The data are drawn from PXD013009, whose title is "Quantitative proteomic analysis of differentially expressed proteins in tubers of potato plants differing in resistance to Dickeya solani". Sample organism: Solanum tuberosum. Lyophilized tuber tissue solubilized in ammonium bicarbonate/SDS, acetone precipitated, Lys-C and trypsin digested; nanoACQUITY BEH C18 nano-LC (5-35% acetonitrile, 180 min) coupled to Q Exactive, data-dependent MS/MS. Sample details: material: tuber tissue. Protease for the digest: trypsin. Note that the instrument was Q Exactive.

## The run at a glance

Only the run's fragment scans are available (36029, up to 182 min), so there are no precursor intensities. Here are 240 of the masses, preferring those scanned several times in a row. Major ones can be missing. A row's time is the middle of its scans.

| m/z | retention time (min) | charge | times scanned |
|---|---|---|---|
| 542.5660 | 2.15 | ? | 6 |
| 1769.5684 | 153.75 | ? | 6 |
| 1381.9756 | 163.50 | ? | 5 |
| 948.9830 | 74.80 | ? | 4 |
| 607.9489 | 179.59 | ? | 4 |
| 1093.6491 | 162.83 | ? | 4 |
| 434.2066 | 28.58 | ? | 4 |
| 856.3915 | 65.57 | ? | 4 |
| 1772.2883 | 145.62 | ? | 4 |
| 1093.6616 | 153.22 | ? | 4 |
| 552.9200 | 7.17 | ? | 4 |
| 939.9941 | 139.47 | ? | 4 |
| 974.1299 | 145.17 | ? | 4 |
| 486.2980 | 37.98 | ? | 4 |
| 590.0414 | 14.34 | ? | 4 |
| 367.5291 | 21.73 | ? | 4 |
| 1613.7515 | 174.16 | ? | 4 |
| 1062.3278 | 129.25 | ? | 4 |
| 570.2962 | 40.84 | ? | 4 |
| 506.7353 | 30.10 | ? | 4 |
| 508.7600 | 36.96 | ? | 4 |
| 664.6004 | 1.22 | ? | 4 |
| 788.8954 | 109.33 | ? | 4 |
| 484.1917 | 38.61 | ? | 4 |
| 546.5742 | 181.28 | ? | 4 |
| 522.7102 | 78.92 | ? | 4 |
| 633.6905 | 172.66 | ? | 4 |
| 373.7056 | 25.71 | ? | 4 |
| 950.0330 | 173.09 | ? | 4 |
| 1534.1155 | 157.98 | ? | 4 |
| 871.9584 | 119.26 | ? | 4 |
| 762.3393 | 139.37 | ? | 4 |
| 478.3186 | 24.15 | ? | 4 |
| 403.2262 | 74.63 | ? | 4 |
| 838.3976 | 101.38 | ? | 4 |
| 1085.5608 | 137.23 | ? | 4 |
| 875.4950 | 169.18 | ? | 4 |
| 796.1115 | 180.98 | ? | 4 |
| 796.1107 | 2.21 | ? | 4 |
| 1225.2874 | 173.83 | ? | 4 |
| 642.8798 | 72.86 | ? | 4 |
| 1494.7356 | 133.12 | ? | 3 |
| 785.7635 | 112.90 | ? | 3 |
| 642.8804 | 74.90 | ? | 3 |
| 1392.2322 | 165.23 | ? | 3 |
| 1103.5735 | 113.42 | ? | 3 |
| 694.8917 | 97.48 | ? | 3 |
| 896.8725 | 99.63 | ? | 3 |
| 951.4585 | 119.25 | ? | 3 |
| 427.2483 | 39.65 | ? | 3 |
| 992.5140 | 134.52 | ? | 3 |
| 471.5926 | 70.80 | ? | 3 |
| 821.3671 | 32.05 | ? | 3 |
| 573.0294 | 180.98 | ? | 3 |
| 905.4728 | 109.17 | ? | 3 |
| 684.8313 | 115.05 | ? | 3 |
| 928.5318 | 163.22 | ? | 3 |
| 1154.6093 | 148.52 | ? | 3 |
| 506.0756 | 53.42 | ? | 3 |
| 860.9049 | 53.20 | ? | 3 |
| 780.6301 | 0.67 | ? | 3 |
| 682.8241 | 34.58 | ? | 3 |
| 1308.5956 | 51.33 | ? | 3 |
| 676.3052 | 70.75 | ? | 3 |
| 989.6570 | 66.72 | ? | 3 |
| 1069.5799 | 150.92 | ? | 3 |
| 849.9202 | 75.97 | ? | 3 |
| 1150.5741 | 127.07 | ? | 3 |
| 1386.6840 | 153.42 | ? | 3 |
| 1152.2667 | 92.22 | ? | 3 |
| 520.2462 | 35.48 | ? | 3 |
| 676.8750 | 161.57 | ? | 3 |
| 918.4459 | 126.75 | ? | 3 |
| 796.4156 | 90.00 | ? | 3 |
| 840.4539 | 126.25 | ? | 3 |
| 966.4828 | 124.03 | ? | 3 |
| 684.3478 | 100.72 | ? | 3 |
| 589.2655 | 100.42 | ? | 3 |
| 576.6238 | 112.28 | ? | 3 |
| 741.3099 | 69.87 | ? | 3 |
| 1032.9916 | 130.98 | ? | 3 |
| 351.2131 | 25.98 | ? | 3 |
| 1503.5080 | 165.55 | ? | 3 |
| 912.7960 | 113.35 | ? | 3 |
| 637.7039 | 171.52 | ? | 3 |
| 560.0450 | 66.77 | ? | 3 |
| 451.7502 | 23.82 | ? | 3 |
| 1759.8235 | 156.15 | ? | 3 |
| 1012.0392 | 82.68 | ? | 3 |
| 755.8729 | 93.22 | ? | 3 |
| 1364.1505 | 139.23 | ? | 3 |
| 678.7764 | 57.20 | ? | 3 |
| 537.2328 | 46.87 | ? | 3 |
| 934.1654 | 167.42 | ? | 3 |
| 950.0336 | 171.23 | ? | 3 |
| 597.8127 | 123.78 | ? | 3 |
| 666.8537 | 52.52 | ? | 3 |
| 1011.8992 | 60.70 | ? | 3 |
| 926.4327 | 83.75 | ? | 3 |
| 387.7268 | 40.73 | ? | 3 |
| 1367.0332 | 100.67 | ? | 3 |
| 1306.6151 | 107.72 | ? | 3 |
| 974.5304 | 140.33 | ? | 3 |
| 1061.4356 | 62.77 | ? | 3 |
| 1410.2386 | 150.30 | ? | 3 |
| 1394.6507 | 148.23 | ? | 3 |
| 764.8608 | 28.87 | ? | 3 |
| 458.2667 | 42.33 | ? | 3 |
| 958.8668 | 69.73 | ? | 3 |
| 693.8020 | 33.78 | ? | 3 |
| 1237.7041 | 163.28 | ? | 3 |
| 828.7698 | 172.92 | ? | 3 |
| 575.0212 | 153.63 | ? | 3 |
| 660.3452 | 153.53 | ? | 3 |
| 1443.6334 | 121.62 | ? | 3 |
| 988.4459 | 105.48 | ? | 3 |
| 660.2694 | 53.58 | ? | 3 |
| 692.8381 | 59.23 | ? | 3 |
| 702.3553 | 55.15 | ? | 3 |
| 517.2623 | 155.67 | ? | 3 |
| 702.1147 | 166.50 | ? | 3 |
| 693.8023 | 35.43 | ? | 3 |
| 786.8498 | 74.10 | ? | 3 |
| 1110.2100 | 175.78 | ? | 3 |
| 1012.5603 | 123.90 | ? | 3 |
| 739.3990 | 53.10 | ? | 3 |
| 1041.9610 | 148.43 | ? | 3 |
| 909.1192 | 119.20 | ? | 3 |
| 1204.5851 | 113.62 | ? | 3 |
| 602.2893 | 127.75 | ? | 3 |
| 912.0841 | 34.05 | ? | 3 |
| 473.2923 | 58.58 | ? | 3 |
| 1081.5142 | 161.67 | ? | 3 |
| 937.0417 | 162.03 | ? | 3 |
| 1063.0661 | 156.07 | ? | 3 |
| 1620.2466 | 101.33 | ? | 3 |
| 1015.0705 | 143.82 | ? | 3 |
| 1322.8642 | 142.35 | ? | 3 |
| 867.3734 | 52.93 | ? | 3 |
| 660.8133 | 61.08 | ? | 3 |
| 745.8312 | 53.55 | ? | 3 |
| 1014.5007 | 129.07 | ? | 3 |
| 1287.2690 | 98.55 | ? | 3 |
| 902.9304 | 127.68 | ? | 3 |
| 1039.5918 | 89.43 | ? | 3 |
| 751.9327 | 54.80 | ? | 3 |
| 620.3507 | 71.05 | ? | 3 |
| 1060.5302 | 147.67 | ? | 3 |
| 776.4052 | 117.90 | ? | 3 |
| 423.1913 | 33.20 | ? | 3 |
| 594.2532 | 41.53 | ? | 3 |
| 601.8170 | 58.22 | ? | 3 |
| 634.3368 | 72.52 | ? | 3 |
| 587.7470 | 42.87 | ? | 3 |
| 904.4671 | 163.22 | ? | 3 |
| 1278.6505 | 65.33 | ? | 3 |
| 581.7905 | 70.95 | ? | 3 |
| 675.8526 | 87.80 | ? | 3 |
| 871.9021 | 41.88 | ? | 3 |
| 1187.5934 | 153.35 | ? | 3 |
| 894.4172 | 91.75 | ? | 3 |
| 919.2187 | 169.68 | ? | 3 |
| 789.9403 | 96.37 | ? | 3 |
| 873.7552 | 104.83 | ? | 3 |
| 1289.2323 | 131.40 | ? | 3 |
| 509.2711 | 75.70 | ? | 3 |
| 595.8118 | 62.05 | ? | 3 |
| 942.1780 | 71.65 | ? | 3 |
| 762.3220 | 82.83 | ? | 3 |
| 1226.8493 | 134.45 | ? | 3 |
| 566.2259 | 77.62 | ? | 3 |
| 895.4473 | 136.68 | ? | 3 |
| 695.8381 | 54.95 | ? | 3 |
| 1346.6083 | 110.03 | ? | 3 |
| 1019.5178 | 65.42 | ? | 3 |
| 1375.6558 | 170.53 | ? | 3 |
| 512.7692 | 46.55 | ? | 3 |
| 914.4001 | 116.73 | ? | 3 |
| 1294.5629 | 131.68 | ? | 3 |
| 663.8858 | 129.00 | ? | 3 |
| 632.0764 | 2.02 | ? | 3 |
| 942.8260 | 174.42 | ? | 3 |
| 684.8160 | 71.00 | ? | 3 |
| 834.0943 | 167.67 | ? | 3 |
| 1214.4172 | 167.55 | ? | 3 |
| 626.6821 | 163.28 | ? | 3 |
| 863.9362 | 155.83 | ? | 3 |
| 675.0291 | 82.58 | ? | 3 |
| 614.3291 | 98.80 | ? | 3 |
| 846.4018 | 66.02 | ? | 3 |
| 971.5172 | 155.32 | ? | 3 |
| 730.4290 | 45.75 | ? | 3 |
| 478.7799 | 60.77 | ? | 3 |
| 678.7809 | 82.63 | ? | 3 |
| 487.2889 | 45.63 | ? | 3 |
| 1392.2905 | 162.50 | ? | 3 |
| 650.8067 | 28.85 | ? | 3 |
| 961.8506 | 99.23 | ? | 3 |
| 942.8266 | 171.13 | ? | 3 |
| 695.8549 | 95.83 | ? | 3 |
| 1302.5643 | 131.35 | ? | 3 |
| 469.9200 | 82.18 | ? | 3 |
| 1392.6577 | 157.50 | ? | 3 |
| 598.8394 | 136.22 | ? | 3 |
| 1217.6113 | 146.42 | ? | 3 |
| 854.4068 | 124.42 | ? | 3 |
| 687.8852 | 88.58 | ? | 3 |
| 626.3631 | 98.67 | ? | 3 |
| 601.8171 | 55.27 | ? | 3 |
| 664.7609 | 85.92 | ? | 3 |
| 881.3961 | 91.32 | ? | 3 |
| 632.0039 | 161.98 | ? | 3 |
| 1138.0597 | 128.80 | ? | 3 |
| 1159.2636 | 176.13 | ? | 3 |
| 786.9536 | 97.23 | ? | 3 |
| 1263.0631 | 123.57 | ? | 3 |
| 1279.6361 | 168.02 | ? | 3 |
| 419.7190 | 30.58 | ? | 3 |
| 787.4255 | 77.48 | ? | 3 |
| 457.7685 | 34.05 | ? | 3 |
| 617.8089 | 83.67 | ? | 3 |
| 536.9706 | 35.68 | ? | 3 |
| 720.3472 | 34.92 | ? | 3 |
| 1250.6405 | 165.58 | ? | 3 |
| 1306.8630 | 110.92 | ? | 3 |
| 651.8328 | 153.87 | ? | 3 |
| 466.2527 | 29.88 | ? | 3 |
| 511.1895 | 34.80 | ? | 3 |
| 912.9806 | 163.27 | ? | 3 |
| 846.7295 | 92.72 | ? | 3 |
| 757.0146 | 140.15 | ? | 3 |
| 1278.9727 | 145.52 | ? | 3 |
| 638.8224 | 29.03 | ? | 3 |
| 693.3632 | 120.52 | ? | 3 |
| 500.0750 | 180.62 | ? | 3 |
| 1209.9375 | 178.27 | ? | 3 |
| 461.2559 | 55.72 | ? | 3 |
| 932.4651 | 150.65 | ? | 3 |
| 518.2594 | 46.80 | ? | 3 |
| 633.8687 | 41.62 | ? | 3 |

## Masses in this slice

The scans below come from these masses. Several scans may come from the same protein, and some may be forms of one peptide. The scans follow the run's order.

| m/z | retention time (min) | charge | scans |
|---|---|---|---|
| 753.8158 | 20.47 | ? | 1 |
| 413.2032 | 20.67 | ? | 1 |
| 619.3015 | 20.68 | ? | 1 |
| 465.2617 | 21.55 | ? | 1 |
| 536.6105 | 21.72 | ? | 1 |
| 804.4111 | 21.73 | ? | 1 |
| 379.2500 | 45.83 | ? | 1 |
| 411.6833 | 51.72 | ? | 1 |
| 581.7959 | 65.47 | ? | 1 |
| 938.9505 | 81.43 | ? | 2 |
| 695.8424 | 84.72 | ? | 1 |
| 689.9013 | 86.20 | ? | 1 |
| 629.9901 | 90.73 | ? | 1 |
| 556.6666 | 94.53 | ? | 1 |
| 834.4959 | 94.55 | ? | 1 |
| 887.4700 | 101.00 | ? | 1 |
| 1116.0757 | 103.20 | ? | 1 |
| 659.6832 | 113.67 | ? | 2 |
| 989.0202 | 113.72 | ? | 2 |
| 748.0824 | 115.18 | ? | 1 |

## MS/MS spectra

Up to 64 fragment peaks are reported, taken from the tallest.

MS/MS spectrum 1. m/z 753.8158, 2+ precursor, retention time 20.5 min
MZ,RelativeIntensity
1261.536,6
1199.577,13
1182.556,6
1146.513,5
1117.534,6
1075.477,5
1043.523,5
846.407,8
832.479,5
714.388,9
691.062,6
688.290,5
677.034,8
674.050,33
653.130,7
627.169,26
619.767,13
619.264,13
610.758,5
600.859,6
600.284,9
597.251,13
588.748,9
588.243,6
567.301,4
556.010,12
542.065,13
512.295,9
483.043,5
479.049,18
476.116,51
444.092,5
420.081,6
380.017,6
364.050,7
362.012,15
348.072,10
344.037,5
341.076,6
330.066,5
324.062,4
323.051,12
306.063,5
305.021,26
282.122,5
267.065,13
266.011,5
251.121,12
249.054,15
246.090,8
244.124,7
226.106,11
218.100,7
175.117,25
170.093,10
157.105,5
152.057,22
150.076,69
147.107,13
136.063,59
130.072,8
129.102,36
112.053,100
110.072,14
Candidates:
- NMDANDAQNDKDR, good, 90%
Labelled peaks:
  175.117 y1
  846.407 y7
  1075.477 y9
  1146.513 y10
  1261.536 y11
  246.090 b2

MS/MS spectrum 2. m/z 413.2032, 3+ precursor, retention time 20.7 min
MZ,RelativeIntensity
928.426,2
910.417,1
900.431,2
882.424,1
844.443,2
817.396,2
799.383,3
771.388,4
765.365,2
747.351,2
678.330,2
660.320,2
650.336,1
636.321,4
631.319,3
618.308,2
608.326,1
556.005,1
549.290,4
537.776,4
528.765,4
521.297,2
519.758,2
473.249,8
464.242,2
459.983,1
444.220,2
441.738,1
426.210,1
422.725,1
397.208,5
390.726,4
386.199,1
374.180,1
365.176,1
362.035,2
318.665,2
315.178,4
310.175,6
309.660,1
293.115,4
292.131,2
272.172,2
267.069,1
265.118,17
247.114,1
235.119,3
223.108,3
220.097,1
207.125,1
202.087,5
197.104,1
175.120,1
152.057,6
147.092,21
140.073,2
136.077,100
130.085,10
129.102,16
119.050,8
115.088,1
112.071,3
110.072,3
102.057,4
Candidates:
- YETGRPHSYK, firm, 99%
Labelled peaks:
  310.175 y2
  397.208 y3
  631.319 y5
  844.443 y7
  422.725 y7^2+
  473.249 y8^2+
  537.776 y9^2+
  293.115 b2
  928.426 b8
  129.102 y1-H2O
  130.085 y1-NH3
  464.242 y8-H2O^2+
  528.765 y9-H2O^2+
  910.417 b8-H2O
  265.118 a2
  900.431 a8
  207.125 PH-CO internal
  235.119 PH internal
  315.178 TGR internal
  444.220 ETGR internal
  110.072 Imm-H
  136.077 Imm-Y

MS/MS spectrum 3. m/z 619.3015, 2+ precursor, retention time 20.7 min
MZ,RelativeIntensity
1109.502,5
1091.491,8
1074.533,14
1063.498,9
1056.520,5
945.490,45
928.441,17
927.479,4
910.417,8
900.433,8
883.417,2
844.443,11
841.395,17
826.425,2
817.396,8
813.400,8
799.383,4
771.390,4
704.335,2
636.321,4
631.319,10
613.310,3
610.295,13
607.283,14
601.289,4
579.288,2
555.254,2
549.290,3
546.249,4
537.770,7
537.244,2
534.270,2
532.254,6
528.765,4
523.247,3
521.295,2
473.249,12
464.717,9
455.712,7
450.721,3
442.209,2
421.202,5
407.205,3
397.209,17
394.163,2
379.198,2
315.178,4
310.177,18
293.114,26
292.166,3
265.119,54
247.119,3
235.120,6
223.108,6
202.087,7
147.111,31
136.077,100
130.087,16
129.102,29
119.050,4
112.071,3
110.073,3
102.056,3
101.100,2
Same neutral mass as scan 2, in a different charge state and at about the same time. Shared peaks include that scan's b2, y2, y3, y5, y7, y8^2+ and y9^2+.
Candidates:
- YETGRPHSYK, firm, 99%
Labelled peaks:
  147.111 y1
  310.177 y2
  397.209 y3
  534.270 y4
  631.319 y5
  844.443 y7
  945.490 y8
  473.249 y8^2+
  1074.533 y9
  537.770 y9^2+
  293.114 b2
  394.163 b3
  607.283 b5
  704.335 b6
  841.395 b7
  421.202 b7^2+
  464.717 b8^2+
  1091.491 b9
  546.249 b9^2+
  129.102 y1-H2O
  130.087 y1-NH3
  292.166 y2-H2O
  379.198 y3-H2O
  613.310 y5-H2O
  826.425 y7-H2O
  927.479 y8-H2O
  1056.520 y9-H2O
  528.765 y9-H2O^2+
  910.417 b8-H2O
  455.712 b8-H2O^2+
  537.244 b9-H2O^2+
  265.119 a2
  579.288 a5
  813.400 a7
  1063.498 a9
  610.295 parent-H2O^2+
  235.120 PH internal
  315.178 TGR internal
  102.056 Imm-E
  110.073 Imm-H
  136.077 Imm-Y

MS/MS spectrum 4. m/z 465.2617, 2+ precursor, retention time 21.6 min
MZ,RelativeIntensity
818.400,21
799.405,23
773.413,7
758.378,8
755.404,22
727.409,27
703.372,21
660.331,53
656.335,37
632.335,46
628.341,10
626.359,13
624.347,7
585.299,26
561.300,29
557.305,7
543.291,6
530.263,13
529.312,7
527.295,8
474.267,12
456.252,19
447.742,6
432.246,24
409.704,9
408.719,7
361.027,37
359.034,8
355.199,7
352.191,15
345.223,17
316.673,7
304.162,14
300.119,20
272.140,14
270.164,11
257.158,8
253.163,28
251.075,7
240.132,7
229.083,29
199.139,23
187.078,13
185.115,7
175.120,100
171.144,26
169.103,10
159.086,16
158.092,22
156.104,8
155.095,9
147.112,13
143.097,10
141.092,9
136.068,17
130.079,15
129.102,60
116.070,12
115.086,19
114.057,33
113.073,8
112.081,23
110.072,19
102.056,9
Candidates:
- IRGEEAVR, firm, 99%
Labelled peaks:
  175.120 y1
  345.223 y3
  474.267 y4
  660.331 y6
  408.719 y7^2+
  456.252 b4
  585.299 b5
  656.335 b6
  755.404 b7
  158.092 y1-NH3
  257.158 y2-NH3
  799.405 y7-NH3
  253.163 b2-NH3
  557.305 a5
  628.341 a6
  727.409 a7
  102.056 Imm-E

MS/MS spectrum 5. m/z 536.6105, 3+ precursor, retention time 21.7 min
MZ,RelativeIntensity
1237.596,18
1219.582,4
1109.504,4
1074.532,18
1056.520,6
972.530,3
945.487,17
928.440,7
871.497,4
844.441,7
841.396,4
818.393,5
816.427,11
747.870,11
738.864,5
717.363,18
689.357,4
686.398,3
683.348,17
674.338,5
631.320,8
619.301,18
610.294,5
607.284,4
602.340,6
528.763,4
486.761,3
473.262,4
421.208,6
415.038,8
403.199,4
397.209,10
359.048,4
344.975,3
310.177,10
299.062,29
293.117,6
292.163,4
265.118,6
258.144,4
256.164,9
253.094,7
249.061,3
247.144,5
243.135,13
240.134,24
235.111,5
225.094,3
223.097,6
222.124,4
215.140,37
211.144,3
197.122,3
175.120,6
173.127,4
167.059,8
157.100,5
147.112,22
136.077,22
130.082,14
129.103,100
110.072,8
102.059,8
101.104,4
Relative to scan 3, this peptide measures about 370.22 Da heavier. The peaks in common include scan 3's y1, y2, y3, y5, y7, y8 and y9.
Candidates:
- IEKYETGRPHSYK, firm, 99%
Labelled peaks:
  147.112 y1
  310.177 y2
  397.209 y3
  631.320 y5
  844.441 y7
  945.487 y8
  1074.532 y9
  1237.596 y10
  619.301 y10^2+
  683.348 y11^2+
  747.870 y12^2+
  243.135 b2
  129.103 y1-H2O
  292.163 y2-H2O
  1056.520 y9-H2O
  528.763 y9-H2O^2+
  1219.582 y10-H2O
  610.294 y10-H2O^2+
  674.338 y11-H2O^2+
  738.864 y12-H2O^2+
  215.140 a2
  240.134 EK-H2O internal
  258.144 EK internal
  403.199 EKY-H2O internal
  421.208 EKY internal
  110.072 Imm-H
  136.077 Imm-Y

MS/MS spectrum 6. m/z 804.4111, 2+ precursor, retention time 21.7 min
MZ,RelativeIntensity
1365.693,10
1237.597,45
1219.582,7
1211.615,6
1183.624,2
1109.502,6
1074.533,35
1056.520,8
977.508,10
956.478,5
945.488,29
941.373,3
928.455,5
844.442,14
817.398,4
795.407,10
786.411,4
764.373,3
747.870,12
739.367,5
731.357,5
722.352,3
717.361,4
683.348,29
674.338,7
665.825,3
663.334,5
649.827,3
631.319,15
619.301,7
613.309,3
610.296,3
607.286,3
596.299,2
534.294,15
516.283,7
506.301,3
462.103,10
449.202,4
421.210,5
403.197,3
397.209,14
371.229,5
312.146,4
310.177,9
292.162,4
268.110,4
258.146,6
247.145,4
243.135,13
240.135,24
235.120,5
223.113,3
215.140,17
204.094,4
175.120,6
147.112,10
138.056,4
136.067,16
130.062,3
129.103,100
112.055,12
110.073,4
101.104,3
Same neutral mass as scan 5, at another charge and at about the same time. Shared peaks include that scan's y5, y7, y8, y9, y10, y10^2+, y11^2+ and y12^2+.
Candidates:
- IEKYETGRPHSYK, firm, 99%
Labelled peaks:
  147.112 y1
  310.177 y2
  397.209 y3
  631.319 y5
  844.442 y7
  945.488 y8
  1074.533 y9
  1237.597 y10
  619.301 y10^2+
  1365.693 y11
  683.348 y11^2+
  747.870 y12^2+
  243.135 b2
  371.229 b3
  534.294 b4
  663.334 b5
  977.508 b8
  1211.615 b10
  649.827 b11^2+
  731.357 b12^2+
  129.103 y1-H2O
  613.309 y5-H2O
  928.455 y8-NH3
  1056.520 y9-H2O
  1219.582 y10-H2O
  610.296 y10-H2O^2+
  674.338 y11-H2O^2+
  516.283 b4-H2O
  722.352 b12-H2O^2+
  215.140 a2
  506.301 a4
  1183.624 a10
  795.407 parent-H2O^2+
  235.120 PH internal
  240.135 EK-H2O internal
  258.146 EK internal
  403.197 EKY-H2O internal
  421.210 EKY internal
  110.073 Imm-H

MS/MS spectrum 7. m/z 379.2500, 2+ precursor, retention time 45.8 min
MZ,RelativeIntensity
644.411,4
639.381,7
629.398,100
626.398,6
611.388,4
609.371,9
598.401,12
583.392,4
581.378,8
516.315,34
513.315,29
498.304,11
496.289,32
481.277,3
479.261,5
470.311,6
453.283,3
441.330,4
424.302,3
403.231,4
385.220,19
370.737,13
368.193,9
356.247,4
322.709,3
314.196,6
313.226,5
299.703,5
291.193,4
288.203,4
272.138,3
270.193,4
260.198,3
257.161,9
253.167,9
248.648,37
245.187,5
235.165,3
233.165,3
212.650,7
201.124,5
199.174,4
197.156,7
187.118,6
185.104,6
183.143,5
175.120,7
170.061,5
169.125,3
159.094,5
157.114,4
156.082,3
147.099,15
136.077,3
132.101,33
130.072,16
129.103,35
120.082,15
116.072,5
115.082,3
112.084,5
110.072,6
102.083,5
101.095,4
Candidates:
- KGAQLLK, tentative, 45%
- KGAQILK, tentative, 45%
- something else, speculative, 10%
Labelled peaks (best match):
  260.198 y2
  629.398 y6
  257.161 b3
  385.220 b4
  498.304 b5
  611.388 b6
  129.103 y1-H2O
  368.193 b4-NH3
  481.277 b5-NH3
  470.311 a5
  583.392 a6
  370.737 parent-NH3^2+

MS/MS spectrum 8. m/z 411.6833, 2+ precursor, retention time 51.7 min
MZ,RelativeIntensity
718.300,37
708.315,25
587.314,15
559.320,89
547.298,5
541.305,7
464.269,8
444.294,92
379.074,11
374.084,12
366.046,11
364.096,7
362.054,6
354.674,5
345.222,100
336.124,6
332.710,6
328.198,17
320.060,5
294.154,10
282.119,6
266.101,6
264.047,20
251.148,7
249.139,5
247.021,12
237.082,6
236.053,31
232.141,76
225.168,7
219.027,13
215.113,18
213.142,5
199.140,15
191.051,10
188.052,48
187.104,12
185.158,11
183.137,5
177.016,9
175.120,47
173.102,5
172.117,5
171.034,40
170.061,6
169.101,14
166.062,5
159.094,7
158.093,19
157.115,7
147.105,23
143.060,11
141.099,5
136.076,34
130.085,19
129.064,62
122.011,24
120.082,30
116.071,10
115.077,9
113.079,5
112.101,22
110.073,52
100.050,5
Candidates:
- NC(+45.99)DVLGR, firm, 99%
Labelled peaks:
  175.120 y1
  232.141 y2
  345.222 y3
  444.294 y4
  559.320 y5
  708.315 y6
  264.047 b2
  379.074 b3
  158.093 y1-NH3
  215.113 y2-NH3
  328.198 y3-NH3
  541.305 y5-H2O
  247.021 b2-NH3
  236.053 a2

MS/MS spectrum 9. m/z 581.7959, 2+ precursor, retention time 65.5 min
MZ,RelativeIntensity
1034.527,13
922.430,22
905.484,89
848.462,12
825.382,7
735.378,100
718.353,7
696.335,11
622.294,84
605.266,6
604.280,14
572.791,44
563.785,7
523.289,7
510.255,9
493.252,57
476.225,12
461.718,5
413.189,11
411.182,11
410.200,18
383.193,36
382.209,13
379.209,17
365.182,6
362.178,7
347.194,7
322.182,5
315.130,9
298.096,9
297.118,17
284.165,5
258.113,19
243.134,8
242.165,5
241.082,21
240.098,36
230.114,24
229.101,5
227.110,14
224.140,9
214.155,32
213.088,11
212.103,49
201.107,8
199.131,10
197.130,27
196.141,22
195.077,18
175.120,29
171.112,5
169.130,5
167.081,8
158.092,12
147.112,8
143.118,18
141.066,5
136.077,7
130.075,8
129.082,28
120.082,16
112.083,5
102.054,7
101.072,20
Candidates:
- QEGLLENGFR, firm, 99%
Labelled peaks:
  175.120 y1
  379.209 y3
  493.252 y4
  622.294 y5
  735.378 y6
  848.462 y7
  905.484 y8
  1034.527 y9
  315.130 b3
  158.092 y1-NH3
  476.225 y4-NH3
  604.280 y5-H2O
  605.266 y5-NH3
  718.353 y6-NH3
  240.098 b2-H2O
  241.082 b2-NH3
  297.118 b3-H2O
  410.200 b4-H2O
  523.289 b5-H2O
  101.072 a1
  230.114 a2
  572.791 parent-H2O^2+
  143.118 GL-CO internal
  171.112 GL internal
  243.134 LE internal
  102.054 Imm-E
  120.082 Imm-F
Probable second peptide in the scan: QLPEWYAEK (2+, m/z 582.29): y1 147.112, y3 347.194, y4 510.255, y5 696.335, y6 825.382, y7 922.430

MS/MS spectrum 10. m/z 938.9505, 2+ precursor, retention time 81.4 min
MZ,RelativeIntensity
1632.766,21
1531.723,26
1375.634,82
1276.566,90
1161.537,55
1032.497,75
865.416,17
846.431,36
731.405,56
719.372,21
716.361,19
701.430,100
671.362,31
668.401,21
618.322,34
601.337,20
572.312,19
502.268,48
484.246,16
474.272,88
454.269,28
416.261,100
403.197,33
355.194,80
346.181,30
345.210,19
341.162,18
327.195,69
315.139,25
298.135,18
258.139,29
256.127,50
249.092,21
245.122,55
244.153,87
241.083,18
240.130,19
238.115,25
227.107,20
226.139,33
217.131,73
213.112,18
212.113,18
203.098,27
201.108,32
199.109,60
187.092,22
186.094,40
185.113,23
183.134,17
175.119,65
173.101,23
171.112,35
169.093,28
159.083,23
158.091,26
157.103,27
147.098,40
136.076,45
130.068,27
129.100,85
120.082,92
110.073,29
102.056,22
Candidates:
- FPTGVVDEGEDISDAAVR, firm, 99%
Labelled peaks:
  175.119 y1
  416.261 y4
  618.322 y6
  731.405 y7
  846.431 y8
  1032.497 y10
  1161.537 y11
  1276.566 y12
  1375.634 y13
  1531.723 y15
  1632.766 y16
  865.416 y17^2+
  403.197 b4
  502.268 b5
  601.337 b6
  716.361 b7
  158.091 y1-NH3
  217.131 a2
  474.272 a5
  256.127 PTG internal
  454.269 PTGVV internal
  102.056 Imm-E
  120.082 Imm-F

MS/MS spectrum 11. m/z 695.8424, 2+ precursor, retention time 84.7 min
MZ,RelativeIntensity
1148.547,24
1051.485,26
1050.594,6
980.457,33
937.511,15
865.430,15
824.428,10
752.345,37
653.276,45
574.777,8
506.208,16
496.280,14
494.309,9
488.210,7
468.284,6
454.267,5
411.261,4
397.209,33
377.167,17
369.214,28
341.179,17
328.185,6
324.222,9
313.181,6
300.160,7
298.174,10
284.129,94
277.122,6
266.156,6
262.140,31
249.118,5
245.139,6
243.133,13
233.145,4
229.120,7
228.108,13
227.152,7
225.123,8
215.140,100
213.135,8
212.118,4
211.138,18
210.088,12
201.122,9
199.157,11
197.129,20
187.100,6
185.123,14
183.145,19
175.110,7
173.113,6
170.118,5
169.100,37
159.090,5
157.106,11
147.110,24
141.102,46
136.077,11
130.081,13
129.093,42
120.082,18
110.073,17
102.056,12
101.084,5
Candidates:
- EIPADIVFEDDK, firm, 99%
Labelled peaks:
  147.110 y1
  262.140 y2
  377.167 y3
  506.208 y4
  653.276 y5
  752.345 y6
  865.430 y7
  980.457 y8
  1051.485 y9
  1148.547 y10
  574.777 y10^2+
  243.133 b2
  225.123 b2-H2O
  102.056 a1
  215.140 a2
  328.185 DIV internal
  397.209 IPAD internal
  496.280 PADIV internal
  120.082 Imm-F

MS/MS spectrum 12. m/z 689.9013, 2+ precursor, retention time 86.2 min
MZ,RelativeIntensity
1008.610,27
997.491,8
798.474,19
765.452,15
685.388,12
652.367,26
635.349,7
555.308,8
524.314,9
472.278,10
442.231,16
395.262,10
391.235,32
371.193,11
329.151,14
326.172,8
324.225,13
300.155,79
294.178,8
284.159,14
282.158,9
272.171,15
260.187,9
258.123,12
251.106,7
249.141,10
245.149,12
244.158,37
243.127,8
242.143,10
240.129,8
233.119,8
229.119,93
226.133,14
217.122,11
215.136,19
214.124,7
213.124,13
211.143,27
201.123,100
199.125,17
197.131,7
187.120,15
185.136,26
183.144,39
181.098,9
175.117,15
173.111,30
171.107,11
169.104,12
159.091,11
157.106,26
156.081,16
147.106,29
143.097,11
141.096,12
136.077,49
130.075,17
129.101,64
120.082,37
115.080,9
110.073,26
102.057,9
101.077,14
Candidates:
- DIAAPIIAEQIPK, firm, 99%
Labelled peaks:
  685.388 y6
  798.474 y7
  1008.610 y9
  229.119 b2
  300.155 b3
  371.193 b4
  765.452 b8
  201.123 a2
  442.231 IAEQ internal
  652.367 PIIAEQ internal
  102.057 Imm-E

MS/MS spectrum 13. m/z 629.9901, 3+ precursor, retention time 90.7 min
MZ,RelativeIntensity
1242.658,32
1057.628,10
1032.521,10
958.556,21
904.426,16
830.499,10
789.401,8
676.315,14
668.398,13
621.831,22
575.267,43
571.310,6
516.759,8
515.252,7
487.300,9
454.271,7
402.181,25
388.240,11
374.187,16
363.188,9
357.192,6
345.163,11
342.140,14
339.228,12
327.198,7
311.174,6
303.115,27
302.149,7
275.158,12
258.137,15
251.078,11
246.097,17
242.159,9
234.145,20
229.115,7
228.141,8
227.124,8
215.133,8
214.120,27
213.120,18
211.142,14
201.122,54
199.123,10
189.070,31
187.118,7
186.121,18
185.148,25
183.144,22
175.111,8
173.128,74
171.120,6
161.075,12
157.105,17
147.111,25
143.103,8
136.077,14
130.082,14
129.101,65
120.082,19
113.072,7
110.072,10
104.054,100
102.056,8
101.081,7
Candidates:
- MGMNVIPLKDLTPDESK, firm, 99%
Labelled peaks:
  147.111 y1
  234.145 y2
  363.188 y3
  575.267 y5
  676.315 y6
  789.401 y7
  904.426 y8
  1032.521 y9
  1242.658 y11
  621.831 y11^2+
  189.070 b2
  129.101 y1-H2O
  161.075 a2
  402.181 GMNV internal
  668.398 PLKDLT internal
  102.056 Imm-E
  104.054 Imm-M

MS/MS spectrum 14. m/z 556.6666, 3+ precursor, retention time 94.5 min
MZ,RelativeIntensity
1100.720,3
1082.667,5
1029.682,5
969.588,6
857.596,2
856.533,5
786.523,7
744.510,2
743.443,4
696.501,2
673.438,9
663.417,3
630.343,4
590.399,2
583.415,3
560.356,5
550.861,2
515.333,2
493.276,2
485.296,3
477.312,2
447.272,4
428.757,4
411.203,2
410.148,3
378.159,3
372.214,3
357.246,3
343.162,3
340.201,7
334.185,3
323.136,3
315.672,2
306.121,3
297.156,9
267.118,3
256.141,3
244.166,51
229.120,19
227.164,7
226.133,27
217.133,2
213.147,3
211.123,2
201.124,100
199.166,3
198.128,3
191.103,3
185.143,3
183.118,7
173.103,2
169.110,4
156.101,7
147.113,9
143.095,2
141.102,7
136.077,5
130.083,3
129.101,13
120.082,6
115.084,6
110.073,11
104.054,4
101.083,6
Candidates:
- DINPQAPVHILLIPK, firm, 99%
Labelled peaks:
  147.113 y1
  244.166 y2
  357.246 y3
  583.415 y5
  696.501 y6
  1029.682 y9
  1100.720 y10
  550.861 y10^2+
  663.417 y12^2+
  229.120 b2
  343.162 b3
  129.101 y1-H2O
  201.124 a2
  297.156 PQA internal
  334.185 PVH internal
  447.272 PVHI internal
  493.276 PQAPV internal
  560.356 PVHIL internal
  673.438 PVHILL internal
  110.073 Imm-H

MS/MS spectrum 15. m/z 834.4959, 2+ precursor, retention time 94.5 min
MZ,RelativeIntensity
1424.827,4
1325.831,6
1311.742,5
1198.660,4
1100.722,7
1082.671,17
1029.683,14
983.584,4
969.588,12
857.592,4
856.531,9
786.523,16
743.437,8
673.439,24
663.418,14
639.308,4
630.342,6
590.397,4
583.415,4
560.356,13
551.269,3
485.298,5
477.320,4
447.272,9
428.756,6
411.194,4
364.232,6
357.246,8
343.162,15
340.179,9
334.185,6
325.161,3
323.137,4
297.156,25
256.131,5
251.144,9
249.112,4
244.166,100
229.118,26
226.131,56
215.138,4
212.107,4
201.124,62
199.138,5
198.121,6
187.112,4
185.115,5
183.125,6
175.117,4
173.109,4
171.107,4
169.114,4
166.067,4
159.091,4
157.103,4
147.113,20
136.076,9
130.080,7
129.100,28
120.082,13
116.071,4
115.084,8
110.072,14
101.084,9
Same neutral mass as scan 14, at another charge and at about the same time. The peaks in common include scan 14's b3, y1, y2, y3, y5, y9, y10 and y12^2+.
Candidates:
- DINPQAPVHILLIPK, firm, 99%
Labelled peaks:
  147.113 y1
  244.166 y2
  357.246 y3
  583.415 y5
  1029.683 y9
  1100.722 y10
  1325.831 y12
  663.418 y12^2+
  229.118 b2
  343.162 b3
  639.308 b6
  1198.660 b11
  1311.742 b12
  1424.827 b13
  201.124 a2
  297.156 PQA internal
  334.185 PVH internal
  364.232 HIL internal
  447.272 PVHI internal
  477.320 HILL internal
  560.356 PVHIL internal
  673.439 PVHILL internal
  110.072 Imm-H

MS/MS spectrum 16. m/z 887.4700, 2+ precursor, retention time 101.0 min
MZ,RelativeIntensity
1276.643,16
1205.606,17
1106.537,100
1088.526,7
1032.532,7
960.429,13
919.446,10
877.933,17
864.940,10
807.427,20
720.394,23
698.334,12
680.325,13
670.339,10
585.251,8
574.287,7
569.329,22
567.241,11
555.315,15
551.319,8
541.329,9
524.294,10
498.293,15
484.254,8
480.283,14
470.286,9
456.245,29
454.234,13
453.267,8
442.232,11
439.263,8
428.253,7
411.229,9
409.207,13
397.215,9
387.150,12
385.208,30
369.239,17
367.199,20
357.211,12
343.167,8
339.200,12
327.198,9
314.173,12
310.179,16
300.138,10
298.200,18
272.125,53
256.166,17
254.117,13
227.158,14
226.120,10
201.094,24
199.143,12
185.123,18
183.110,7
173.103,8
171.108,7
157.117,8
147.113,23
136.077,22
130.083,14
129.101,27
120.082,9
Candidates:
- EAALLAVPSDSPTIFDK, firm, 99%
Labelled peaks:
  147.113 y1
  409.207 y3
  720.394 y6
  807.427 y7
  1106.537 y10
  1205.606 y11
  1276.643 y12
  272.125 b3
  385.208 b4
  498.293 b5
  569.329 b6
  129.101 y1-H2O
  1088.526 y10-H2O
  254.117 b3-H2O
  367.199 b4-H2O
  480.283 b5-H2O
  551.319 b6-H2O
  357.211 a4
  256.166 AAL internal
  387.150 PSDS internal
  574.287 PTIFD internal
  585.251 PSDSPT internal
  120.082 Imm-F

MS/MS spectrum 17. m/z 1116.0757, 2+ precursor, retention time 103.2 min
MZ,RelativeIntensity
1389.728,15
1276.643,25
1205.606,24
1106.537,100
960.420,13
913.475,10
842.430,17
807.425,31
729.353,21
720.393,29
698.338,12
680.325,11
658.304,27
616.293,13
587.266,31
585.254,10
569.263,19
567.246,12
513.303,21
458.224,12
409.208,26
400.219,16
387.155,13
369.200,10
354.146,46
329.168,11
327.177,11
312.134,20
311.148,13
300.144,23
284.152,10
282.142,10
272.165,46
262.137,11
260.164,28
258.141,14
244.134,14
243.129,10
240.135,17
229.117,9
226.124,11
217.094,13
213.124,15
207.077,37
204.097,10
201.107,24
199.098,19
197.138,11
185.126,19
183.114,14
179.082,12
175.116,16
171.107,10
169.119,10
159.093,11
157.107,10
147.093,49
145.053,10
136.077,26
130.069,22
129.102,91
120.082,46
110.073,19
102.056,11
Compared with scan 16, this peptide measures about 457.21 Da heavier. Shared peaks include that scan's y3, y6, y7, y10, y11 and y12. Shifted by that mass: that scan's b4 to 842.430 (b8 here).
Candidates:
- (+42.01)-ASEKEAALLAVPSDSPTIFDK, firm, 98%
Labelled peaks:
  262.137 y2
  409.208 y3
  720.393 y6
  807.425 y7
  1106.537 y10
  1205.606 y11
  1276.643 y12
  1389.728 y13
  458.224 b4
  587.266 b5
  658.304 b6
  842.430 b8
  129.102 y1-H2O
  400.219 KEAA internal
  585.254 PSDSPT internal
  102.056 Imm-E
  120.082 Imm-F

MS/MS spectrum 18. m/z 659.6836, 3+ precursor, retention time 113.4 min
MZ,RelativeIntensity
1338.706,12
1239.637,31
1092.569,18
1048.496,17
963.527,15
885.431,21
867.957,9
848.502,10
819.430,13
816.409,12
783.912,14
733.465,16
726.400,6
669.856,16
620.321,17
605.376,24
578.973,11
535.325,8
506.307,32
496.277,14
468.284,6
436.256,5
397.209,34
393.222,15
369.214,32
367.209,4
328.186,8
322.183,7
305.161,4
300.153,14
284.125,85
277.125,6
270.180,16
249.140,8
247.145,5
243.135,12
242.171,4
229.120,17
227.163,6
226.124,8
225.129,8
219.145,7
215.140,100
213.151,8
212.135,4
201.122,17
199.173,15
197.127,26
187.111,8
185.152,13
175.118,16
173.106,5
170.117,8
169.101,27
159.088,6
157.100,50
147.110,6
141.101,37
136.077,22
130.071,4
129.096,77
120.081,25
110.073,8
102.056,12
Compared with scan 11, this peptide measures about 586.36 Da heavier. Recurring here: that scan's b2. Moved by the same mass: scan 11's y1 to 733.465 (y6 here), y2 to 848.502 (y7 here), y3 to 963.527 (y8 here), y4 to 1092.569 (y9 here), y5 to 1239.637 (y10 here).
Candidates:
- EIPADIVFEDDKVLAFR, firm, 99%
Labelled peaks:
  175.118 y1
  322.183 y2
  393.222 y3
  506.307 y4
  605.376 y5
  733.465 y6
  848.502 y7
  963.527 y8
  1092.569 y9
  1239.637 y10
  620.321 y10^2+
  1338.706 y11
  669.856 y11^2+
  726.400 y12^2+
  783.912 y13^2+
  819.430 y14^2+
  867.957 y15^2+
  578.973 y15^3+
  243.135 b2
  305.161 y2-NH3
  102.056 a1
  215.140 a2
  284.125 PAD internal
  300.153 ADI internal
  328.186 DIV internal
  397.209 IPAD internal
  496.277 PADIV internal
  120.081 Imm-F

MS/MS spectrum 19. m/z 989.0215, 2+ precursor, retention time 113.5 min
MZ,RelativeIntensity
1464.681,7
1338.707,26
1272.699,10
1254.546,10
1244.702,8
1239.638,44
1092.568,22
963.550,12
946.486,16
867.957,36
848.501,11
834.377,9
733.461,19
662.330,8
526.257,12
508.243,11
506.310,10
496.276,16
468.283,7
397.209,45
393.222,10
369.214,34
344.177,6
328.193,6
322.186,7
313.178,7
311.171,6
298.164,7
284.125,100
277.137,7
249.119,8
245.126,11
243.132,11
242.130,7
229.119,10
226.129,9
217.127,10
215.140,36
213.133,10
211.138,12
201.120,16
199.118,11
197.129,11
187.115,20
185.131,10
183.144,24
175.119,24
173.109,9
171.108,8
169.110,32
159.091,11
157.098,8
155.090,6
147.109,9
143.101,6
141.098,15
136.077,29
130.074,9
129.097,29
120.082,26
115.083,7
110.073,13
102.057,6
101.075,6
Same neutral mass as scan 18, at another charge and at about the same time. The peaks in common include scan 18's y3, y4, y6, y7, y9, y10, y11 and y15^2+.
Candidates:
- EIPADIVFEDDKVLAFR, firm, 99%
Labelled peaks:
  175.119 y1
  322.186 y2
  393.222 y3
  506.310 y4
  733.461 y6
  848.501 y7
  1092.568 y9
  1239.638 y10
  1338.707 y11
  867.957 y15^2+
  243.132 b2
  526.257 b5
  946.486 y8-NH3
  508.243 b5-H2O
  102.057 a1
  215.140 a2
  284.125 PAD internal
  397.209 IPAD internal
  496.276 PADIV internal
  120.082 Imm-F

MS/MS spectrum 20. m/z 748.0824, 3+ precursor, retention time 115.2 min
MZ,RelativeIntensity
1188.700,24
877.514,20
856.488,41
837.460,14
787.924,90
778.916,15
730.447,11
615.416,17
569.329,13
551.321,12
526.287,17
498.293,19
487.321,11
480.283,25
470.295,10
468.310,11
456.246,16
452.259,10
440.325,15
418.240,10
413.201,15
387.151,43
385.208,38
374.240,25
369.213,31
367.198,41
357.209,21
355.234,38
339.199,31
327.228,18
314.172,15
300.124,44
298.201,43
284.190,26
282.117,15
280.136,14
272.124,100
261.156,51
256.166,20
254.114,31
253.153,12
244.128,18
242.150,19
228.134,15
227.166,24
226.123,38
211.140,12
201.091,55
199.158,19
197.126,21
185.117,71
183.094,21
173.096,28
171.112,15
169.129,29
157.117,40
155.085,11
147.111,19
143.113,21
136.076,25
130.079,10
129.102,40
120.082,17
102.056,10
Relative to scan 16, the neutral mass is about 468.30 Da heavier. The peaks in common include that scan's b3, b4, b5, b6 and y1. Moved by the same mass: scan 16's y3 to 877.514 (y7 here), y6 to 1188.700 (y10 here).
Candidates:
- EAALLAVPSDSPTIFDKIINK, firm, 99%
Labelled peaks:
  147.111 y1
  261.156 y2
  374.240 y3
  487.321 y4
  615.416 y5
  730.447 y6
  877.514 y7
  1188.700 y10
  787.924 y14^2+
  837.460 y15^2+
  272.124 b3
  385.208 b4
  498.293 b5
  569.329 b6
  129.102 y1-H2O
  470.295 y4-NH3
  778.916 y14-H2O^2+
  254.114 b3-H2O
  367.198 b4-H2O
  480.283 b5-H2O
  551.321 b6-H2O
  102.056 a1
  244.128 a3
  171.112 AV internal
  228.134 IN internal
  256.166 AAL internal
  387.151 PSDS internal
  120.082 Imm-F

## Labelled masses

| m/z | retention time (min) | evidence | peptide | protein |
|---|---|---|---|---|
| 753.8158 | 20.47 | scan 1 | NMDANDAQNDKDR | Plant synaptotagmin (M1A6L5) |
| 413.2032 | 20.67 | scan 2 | YETGRPHSYK | Stigma expressed protein (A0ABQ7VD42) |
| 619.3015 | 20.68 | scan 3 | YETGRPHSYK | Stigma expressed protein (A0ABQ7VD42) |
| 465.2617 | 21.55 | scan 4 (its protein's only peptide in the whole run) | IRGEEAVR | Enoyl-CoA delta isomerase 2, peroxisomal-like (A0ABQ7UGX6) (rests on one peptide) |
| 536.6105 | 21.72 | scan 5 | IEKYETGRPHSYK | Stigma expressed protein (A0ABQ7VD42) |
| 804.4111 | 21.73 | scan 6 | IEKYETGRPHSYK | Stigma expressed protein (A0ABQ7VD42) |
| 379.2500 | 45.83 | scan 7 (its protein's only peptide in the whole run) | KGAQLLK (I or L uncertain) | Ran GTPase binding protein (A0ABQ7V376) (rests on one peptide) |
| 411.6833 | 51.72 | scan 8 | NC(+45.99)DVLGR | HIT domain-containing protein (A0ABQ7WG15) |
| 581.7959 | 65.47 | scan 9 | QEGLLENGFR | HIT domain-containing protein (A0ABQ7WG15) |
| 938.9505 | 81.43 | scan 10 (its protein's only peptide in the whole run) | FPTGVVDEGEDISDAAVR | Nudix hydrolase domain-containing protein (A0ABQ7UU93) (rests on one peptide) |
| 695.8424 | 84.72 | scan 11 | EIPADIVFEDDK | HIT domain-containing protein (A0ABQ7WG15) |
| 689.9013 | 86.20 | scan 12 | DIAAPIIAEQIPK | Plant synaptotagmin (M1A6L5) |
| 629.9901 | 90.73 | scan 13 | MGMNVIPLKDLTPDESK | Plant synaptotagmin (M1A6L5) |
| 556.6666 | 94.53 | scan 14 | DINPQAPVHILLIPK | HIT domain-containing protein (A0ABQ7WG15) |
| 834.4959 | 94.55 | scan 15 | DINPQAPVHILLIPK | HIT domain-containing protein (A0ABQ7WG15) |
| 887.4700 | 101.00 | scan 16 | EAALLAVPSDSPTIFDK | HIT domain-containing protein (A0ABQ7WG15) |
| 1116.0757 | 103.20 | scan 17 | (+42.01)-ASEKEAALLAVPSDSPTIFDK | HIT domain-containing protein (A0ABQ7WG15) |
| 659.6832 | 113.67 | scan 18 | EIPADIVFEDDKVLAFR | HIT domain-containing protein (A0ABQ7WG15) |
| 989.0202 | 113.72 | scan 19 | EIPADIVFEDDKVLAFR | HIT domain-containing protein (A0ABQ7WG15) |
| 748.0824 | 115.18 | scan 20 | EAALLAVPSDSPTIFDKIINK | HIT domain-containing protein (A0ABQ7WG15) |

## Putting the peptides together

- Scans 1, 12 and 13: 3 peptides of Plant synaptotagmin (LOC102597682, M1A6L5). These scans cover residues 95-107, 342-358 and 367-379 of its 539 residues.
- Scans 2, 3, 5 and 6: 2 peptides of Stigma expressed protein (KY290_018054, A0ABQ7VD42). These scans cover residues 160-172 of its 223 residues.
- Scans 8, 9, 11, 14, 15, 16, 17, 18, 19 and 20: 8 peptides of HIT domain-containing protein (KY290_006092, A0ABQ7WG15). These scans cover residues 27-83, 98-104 and 115-124 of its 155 residues.